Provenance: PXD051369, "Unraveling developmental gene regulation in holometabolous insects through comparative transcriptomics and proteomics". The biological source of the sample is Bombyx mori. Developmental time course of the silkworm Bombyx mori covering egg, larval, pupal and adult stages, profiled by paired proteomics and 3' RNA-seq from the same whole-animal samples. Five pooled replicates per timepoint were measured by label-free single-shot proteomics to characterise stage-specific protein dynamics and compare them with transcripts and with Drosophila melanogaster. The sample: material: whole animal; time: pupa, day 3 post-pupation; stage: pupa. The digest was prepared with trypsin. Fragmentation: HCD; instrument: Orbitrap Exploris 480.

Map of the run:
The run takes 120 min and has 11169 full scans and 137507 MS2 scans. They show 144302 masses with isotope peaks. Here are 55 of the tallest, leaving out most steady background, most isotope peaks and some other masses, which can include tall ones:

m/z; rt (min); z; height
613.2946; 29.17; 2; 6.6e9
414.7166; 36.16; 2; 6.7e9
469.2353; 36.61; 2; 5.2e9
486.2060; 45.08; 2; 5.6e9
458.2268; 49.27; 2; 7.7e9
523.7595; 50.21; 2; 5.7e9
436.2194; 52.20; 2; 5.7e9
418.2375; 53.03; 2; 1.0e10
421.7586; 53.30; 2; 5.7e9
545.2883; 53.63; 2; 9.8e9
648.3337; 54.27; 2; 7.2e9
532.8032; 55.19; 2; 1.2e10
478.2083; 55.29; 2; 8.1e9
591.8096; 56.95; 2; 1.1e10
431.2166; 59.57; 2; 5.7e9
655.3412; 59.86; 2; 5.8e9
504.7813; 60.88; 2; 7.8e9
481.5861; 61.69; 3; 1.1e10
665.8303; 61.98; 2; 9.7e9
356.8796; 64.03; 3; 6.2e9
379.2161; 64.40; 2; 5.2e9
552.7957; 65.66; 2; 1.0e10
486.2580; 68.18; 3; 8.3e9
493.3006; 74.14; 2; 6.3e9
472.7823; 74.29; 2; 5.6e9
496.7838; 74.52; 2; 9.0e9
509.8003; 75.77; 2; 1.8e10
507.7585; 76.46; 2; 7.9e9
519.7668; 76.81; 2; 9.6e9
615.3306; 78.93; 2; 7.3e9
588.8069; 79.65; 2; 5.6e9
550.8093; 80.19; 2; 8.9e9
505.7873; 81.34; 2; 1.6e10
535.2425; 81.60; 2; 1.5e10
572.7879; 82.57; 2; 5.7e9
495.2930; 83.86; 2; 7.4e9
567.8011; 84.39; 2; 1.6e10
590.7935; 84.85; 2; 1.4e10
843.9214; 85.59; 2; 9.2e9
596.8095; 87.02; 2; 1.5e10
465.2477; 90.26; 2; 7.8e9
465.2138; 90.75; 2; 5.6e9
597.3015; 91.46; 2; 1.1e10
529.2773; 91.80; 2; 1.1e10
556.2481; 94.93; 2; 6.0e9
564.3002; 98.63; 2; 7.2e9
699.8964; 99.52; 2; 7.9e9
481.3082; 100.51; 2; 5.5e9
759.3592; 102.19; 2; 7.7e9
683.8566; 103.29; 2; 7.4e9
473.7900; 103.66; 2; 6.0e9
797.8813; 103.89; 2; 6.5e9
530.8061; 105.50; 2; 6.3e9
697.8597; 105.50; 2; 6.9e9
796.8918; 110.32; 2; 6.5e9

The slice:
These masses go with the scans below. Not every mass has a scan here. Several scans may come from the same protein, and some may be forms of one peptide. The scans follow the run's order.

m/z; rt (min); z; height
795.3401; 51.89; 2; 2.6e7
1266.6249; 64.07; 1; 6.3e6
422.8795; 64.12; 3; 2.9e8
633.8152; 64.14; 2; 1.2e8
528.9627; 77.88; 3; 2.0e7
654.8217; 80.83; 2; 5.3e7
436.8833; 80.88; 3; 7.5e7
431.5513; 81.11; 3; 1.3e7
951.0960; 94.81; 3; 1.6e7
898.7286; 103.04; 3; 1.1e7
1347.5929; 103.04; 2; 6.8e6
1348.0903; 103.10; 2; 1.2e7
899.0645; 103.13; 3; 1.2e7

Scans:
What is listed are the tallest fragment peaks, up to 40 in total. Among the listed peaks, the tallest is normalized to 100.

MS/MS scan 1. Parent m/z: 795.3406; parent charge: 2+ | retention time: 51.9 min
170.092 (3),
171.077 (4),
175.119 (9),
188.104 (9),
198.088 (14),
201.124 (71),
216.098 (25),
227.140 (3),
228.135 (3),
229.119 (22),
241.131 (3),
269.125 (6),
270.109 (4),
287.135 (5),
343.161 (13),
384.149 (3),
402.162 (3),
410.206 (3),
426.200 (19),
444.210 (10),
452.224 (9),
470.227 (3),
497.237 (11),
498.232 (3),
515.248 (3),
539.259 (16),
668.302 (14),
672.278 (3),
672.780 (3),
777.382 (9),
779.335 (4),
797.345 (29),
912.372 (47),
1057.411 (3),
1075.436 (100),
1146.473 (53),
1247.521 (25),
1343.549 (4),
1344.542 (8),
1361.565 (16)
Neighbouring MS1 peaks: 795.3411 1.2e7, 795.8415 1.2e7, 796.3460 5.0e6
Possible identities:
1. DINTAYDEESGGYR [99%]
Assignments:
ion	m/z
y1	175.119
y4	452.224
y5	539.259
y6	668.302
y7	797.345
y8	912.372
y9	1075.436
y10	1146.473
y11	1247.521
y12	1361.565
b2	229.119
b3	343.161
b4	444.210
b5	515.248
y7-H2O	779.335
y12-H2O	1343.549
y12-NH3	1344.542
y12-H2O^2	672.278
b4-H2O	426.200
b5-H2O	497.237
a2	201.124
int. NT-CO	188.104
int. NT-H2O	198.088
int. NT	216.098
int. IN	228.135
int. NTA-H2O	269.125
int. NTA	287.135
y12-H2O^2 iso1	672.780

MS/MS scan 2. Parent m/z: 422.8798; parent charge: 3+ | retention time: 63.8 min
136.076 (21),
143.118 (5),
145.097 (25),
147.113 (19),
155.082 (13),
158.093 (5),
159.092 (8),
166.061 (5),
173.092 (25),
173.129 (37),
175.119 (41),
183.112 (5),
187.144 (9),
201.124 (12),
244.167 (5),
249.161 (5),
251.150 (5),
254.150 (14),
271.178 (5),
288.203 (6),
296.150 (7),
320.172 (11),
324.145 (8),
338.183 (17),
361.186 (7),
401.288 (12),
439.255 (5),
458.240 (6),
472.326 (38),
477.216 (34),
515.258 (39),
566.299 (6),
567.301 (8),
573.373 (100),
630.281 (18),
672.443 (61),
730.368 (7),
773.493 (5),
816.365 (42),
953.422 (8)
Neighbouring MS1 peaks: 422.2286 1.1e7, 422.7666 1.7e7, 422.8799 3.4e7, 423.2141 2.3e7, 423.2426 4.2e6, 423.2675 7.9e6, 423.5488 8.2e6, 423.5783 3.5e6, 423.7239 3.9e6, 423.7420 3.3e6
Possible identities:
1. ISIHWDGPADR [99%]
Assignments:
ion	m/z
y1	175.119
y3	361.186
y4	458.240
y5	515.258
y6	630.281
y7	816.365
y8	953.422
y8^2	477.216
b2	201.124
y1-NH3	158.093
b2-H2O	183.112
a2	173.129
int. SIH-H2O	320.172
int. SIH	338.183
imm. W	159.092
Probably mixed in: ATVTALLR, charge 2, m/z 422.77; its peaks: b2 173.092, y2 288.203, y3 401.288, y4 472.326, y5 573.373, y6 672.443, y7 773.493

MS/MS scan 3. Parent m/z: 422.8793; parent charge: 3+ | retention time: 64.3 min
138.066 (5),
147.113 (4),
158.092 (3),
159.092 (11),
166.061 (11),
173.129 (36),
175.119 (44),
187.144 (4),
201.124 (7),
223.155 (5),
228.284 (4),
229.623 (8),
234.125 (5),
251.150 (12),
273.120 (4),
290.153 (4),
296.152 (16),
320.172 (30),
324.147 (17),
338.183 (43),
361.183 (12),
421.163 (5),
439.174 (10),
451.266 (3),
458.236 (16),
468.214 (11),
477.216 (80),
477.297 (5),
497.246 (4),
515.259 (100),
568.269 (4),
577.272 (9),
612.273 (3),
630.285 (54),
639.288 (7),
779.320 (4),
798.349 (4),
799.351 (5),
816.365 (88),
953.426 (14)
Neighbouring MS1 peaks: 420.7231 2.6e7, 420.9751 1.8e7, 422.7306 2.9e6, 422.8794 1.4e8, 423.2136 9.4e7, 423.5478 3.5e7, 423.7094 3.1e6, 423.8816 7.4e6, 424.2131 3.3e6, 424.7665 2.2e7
The same precursor as scan 2. The peaks in common include scan 2's y1, y3, y4, y5, y6, y7, y8 and y8^2.
Possible identities:
1. ISIHWDGPADR [99%]
Assignments:
ion	m/z
y1	175.119
y3	361.183
y4	458.236
y4^2	229.623
y5	515.259
y6	630.285
y7	816.365
y8	953.426
y8^2	477.216
y10^2	577.272
b2	201.124
b4	451.266
y1-NH3	158.092
y2-NH3	273.120
y5-H2O	497.246
y6-H2O	612.273
y7-H2O	798.349
y8-H2O^2	468.214
y10-H2O^2	568.269
a2	173.129
int. IH-CO	223.155
int. IH	251.150
int. HW-CO	296.152
int. SIH-H2O	320.172
int. HW	324.147
int. SIH	338.183
int. HWD	439.174
imm. W	159.092

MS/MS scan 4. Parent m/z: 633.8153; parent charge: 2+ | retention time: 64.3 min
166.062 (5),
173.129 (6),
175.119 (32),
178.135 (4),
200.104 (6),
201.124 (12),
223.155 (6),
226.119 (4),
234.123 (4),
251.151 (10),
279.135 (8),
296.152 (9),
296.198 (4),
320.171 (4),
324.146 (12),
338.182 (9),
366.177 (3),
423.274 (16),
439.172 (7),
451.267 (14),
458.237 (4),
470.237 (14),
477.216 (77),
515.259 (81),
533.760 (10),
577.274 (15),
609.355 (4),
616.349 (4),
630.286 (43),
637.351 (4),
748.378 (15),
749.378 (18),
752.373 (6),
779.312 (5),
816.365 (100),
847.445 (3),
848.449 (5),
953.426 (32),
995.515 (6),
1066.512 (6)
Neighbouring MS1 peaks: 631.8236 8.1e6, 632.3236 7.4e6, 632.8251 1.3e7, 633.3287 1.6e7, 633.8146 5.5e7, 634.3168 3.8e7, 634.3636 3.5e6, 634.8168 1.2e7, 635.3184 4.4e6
The same neutral mass as scan 3, at another charge and at about the same time. The peaks in common include that scan's y1, y4, y5, y6, y7, y8, y8^2 and y10^2.
Possible identities:
1. ISIHWDGPADR [99%]
Assignments:
ion	m/z
y1	175.119
y4	458.237
y5	515.259
y6	630.286
y7	816.365
y8	953.426
y8^2	477.216
y9	1066.512
y9^2	533.760
y10^2	577.274
b2	201.124
b4	451.267
b5	637.351
b6	752.373
b3-H2O	296.198
a2	173.129
a4	423.274
a5	609.355
int. IH-CO	223.155
int. GPA	226.119
int. IH	251.151
int. HW-CO	296.152
int. SIH-H2O	320.171
int. HW	324.146
int. SIH	338.182
int. HWD	439.172

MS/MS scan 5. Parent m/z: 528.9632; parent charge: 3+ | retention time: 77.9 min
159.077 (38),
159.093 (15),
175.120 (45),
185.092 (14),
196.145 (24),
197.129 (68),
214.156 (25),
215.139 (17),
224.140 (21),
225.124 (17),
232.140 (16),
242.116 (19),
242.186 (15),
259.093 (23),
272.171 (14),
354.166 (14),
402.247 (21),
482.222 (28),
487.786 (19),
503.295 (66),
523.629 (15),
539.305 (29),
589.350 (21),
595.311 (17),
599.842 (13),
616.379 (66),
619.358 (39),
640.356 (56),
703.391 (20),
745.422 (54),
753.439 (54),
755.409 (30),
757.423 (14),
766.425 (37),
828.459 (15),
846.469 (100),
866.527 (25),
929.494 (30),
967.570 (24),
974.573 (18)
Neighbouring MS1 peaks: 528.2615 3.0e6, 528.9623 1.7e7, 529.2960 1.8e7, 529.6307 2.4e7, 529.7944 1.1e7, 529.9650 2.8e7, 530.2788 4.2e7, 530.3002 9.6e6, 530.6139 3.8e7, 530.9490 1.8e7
Possible identities:
1. SAISASTTLLTGHIGR [99%]
Assignments:
ion	m/z
y1	175.120
y2	232.140
y5	539.305
y6	640.356
y7	753.439
y8	866.527
y9	967.570
b2	159.077

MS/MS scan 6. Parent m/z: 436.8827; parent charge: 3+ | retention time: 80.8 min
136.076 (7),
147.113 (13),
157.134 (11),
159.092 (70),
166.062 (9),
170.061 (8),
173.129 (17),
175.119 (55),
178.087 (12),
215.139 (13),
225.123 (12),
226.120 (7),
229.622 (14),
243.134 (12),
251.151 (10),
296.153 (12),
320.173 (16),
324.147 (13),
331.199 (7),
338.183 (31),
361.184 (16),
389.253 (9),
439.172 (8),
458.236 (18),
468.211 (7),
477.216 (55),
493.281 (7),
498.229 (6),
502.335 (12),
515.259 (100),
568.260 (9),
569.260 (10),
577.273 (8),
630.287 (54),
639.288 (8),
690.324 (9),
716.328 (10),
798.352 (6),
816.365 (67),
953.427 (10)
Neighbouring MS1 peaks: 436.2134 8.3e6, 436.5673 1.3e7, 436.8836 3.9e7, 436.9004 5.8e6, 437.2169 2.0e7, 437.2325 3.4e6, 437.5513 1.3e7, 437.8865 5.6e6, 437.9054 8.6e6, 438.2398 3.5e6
Relative to scan 2, this peptide measures about 42.01 Da heavier. The peaks in common include that scan's y1, y3, y4, y5, y6, y7, y8 and y8^2. Shifted by that mass: that scan's b2 to 243.134.
Possible identities:
1. (ac)-ISIHWDGPADR [90%]
Assignments:
ion	m/z
y1	175.119
y3	361.184
y4	458.236
y4^2	229.622
y5	515.259
y6	630.287
y7	816.365
y8	953.427
y8^2	477.216
y10^2	577.273
b2	243.134
b4	493.281
y5-NH3	498.229
y7-H2O	798.352
y8-H2O^2	468.211
b2-H2O	225.123
a2	215.139
int. GPA	226.120
int. IH	251.151
int. HW-CO	296.153
int. SIH-H2O	320.173
int. HW	324.147
int. SIH	338.183
int. HWD	439.172
imm. W	159.092

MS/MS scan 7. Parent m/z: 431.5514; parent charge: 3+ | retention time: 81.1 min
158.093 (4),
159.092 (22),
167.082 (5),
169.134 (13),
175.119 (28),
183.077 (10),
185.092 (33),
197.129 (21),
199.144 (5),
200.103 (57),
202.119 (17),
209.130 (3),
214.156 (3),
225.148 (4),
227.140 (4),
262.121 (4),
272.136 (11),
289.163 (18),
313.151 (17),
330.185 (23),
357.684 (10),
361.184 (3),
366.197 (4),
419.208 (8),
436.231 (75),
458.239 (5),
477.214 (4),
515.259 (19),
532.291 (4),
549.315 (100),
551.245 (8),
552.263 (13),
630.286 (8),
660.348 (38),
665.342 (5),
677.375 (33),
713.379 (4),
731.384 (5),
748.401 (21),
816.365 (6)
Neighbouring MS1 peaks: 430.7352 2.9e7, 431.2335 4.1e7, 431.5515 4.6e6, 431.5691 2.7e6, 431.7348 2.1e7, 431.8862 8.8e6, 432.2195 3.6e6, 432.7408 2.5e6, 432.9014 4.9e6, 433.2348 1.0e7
Relative to scan 2, this peptide measures about 26.01 Da heavier. The peaks in common include that scan's y1, y3, y4, y5, y6, y7 and y8^2. Moved by the same mass: that scan's b2 to 227.140.
Possible identities:
1. (+26)-ISIHWDGPADR [85%]
Assignments:
ion	m/z
y1	175.119
y3	361.184
y4	458.239
y5	515.259
y6	630.286
y7	816.365
y8^2	477.214
b2	227.140
y1-NH3	158.093
y2-H2O	272.136
b2-H2O	209.130
a2	199.144
imm. W	159.092

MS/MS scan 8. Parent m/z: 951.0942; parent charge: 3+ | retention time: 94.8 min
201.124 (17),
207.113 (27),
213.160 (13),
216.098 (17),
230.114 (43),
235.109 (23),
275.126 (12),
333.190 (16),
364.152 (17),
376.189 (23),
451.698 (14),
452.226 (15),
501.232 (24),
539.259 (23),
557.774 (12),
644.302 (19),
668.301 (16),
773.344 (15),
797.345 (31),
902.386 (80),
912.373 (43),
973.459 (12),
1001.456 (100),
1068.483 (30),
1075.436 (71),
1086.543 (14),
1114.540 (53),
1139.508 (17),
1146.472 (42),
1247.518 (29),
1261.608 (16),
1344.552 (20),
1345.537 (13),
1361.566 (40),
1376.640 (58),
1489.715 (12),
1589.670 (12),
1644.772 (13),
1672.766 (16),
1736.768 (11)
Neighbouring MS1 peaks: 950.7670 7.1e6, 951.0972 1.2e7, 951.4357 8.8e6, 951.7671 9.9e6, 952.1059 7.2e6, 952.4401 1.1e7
Possible identities:
1. RVASDDEEVIFDINTAYDEESGGYR at M+1 [99%]
Assignments:
ion	m/z
y4	452.226
y5	539.259
y6	668.301
y7	797.345
y8	912.373
y9	1075.436
y10	1146.472
y11	1247.518
y12	1361.566
y14	1589.670
b6	644.302
b7	773.344
b8	902.386
b8^2	451.698
b9	1001.456
b9^2	501.232
b10	1114.540
b10^2	557.774
b11	1261.608
b12	1376.640
b13	1489.715
a9	973.459
a10	1086.543
int. AY-CO	207.113
int. VI	213.160
int. NT	216.098
int. AY	235.109
int. IFD	376.189

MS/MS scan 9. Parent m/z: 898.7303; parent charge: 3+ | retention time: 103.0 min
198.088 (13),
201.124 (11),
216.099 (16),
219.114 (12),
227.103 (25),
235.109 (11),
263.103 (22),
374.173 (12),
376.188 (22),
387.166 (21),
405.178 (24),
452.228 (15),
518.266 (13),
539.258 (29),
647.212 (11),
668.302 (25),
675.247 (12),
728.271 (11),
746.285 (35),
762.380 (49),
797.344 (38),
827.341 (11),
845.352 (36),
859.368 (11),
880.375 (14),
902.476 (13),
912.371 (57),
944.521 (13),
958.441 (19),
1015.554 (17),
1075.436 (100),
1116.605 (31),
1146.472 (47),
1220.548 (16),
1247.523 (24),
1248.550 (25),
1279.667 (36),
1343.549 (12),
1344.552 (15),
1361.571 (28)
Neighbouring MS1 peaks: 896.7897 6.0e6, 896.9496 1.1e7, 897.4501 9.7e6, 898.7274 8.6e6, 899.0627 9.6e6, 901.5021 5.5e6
Against scan 1, this peptide measures about 1104.50 Da heavier. Recurring here: that scan's y5, y6, y7, y8, y9, y10, y11 and y12.
Possible identities:
1. VASDDEEVIFDINTAYDEESGGYR [99%]
Assignments:
ion	m/z
y4	452.228
y5	539.258
y6	668.302
y7	797.344
y8	912.371
y9	1075.436
y10	1146.472
y11	1247.523
y12	1361.571
b7	746.285
b8	845.352
b9	958.441
b11	1220.548
y12-H2O	1343.549
b7-H2O	728.271
b8-H2O	827.341
int. NT-H2O	198.088
int. NT	216.099
int. AY	235.109
int. FD	263.103
int. IFD	376.188
y12-H2O iso1	1344.552

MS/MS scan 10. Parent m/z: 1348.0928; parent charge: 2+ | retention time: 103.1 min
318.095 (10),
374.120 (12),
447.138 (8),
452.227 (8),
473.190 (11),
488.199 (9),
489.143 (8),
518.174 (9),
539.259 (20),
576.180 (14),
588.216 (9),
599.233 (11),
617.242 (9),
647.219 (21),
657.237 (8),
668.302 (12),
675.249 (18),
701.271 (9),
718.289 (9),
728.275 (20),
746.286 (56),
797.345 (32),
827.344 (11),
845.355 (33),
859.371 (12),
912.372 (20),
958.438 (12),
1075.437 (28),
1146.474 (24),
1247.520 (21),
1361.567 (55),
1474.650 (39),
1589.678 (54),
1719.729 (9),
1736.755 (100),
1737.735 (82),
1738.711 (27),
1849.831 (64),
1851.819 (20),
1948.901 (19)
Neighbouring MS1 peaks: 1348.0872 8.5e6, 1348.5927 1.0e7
Possible identities:
1. VASDDEEVIFDINTAYDEESGGYR at M+1 [99%]
Assignments:
ion	m/z
y4	452.227
y5	539.259
y6	668.302
y7	797.345
y8	912.372
y9	1075.437
y10	1146.474
y11	1247.520
y12	1361.567
y13	1474.650
y14	1589.678
y15	1736.755
y16	1849.831
y17	1948.901
b5	488.199
b6	617.242
b7	746.286
b8	845.355
b9	958.438
y15-NH3	1719.729
b6-H2O	599.233
b7-H2O	728.275
b8-H2O	827.344
a7	718.289
int. SDD	318.095
int. DEE	374.120
int. SDDE	447.138
int. DEEV	473.190

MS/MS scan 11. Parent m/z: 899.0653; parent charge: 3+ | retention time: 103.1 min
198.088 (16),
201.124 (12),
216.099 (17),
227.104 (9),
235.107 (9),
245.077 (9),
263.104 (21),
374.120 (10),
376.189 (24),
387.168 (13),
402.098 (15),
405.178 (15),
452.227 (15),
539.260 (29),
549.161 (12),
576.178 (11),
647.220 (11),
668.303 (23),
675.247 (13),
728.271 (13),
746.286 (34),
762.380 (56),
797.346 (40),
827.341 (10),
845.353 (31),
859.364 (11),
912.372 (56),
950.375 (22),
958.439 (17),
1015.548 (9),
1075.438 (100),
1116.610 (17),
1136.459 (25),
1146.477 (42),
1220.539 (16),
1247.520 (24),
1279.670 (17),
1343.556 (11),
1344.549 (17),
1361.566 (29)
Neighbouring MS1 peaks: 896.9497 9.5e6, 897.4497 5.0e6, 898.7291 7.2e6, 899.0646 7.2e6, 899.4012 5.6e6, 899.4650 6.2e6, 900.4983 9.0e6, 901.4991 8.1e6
Possible identities:
1. VASDDEEVIFDINTAYDEESGGYR at M+1 [99%]
Assignments:
ion	m/z
y4	452.227
y5	539.260
y6	668.303
y7	797.346
y8	912.372
y9	1075.438
y10	1146.477
y11	1247.520
y12	1361.566
b7	746.286
b8	845.353
b9	958.439
b11	1220.539
y12-H2O	1343.556
y12-NH3	1344.549
b7-H2O	728.271
b8-H2O	827.341
int. NT-H2O	198.088
int. NT	216.099
int. AY	235.107
int. DE	245.077
int. FD	263.104
int. DEE	374.120
int. IFD	376.189

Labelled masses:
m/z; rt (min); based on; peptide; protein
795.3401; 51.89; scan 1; DINTAYDEESGGYR; Uncharacterized protein (A0A8R1WG29)
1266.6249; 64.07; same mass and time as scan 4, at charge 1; ISIHWDGPADR; Uncharacterized protein (A0A8R1WG29)
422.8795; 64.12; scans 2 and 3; ISIHWDGPADR; Uncharacterized protein (A0A8R1WG29)
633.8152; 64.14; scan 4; ISIHWDGPADR; Uncharacterized protein (A0A8R1WG29)
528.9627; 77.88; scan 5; SAISASTTLLTGHIGR; Uncharacterized protein (A0A8R1WG29)
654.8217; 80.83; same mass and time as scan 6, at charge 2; (ac)-ISIHWDGPADR; Uncharacterized protein (A0A8R1WG29)
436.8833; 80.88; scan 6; (ac)-ISIHWDGPADR; Uncharacterized protein (A0A8R1WG29)
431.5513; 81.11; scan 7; (+26)-ISIHWDGPADR; Uncharacterized protein (A0A8R1WG29)
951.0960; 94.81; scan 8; RVASDDEEVIFDINTAYDEESGGYR at M+1; Uncharacterized protein (A0A8R1WG29)
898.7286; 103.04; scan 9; VASDDEEVIFDINTAYDEESGGYR; Uncharacterized protein (A0A8R1WG29)
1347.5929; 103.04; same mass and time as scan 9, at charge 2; VASDDEEVIFDINTAYDEESGGYR; Uncharacterized protein (A0A8R1WG29)
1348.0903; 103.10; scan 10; VASDDEEVIFDINTAYDEESGGYR at M+1; Uncharacterized protein (A0A8R1WG29)
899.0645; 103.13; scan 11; VASDDEEVIFDINTAYDEESGGYR at M+1; Uncharacterized protein (A0A8R1WG29)

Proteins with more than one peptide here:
- Scans 1, 2, 3, 4, 5, 6, 7, 8, 9, 10 and 11: 5 peptides of Uncharacterized protein (A0A8R1WG29). These scans cover residues 39-90 of its 619 residues.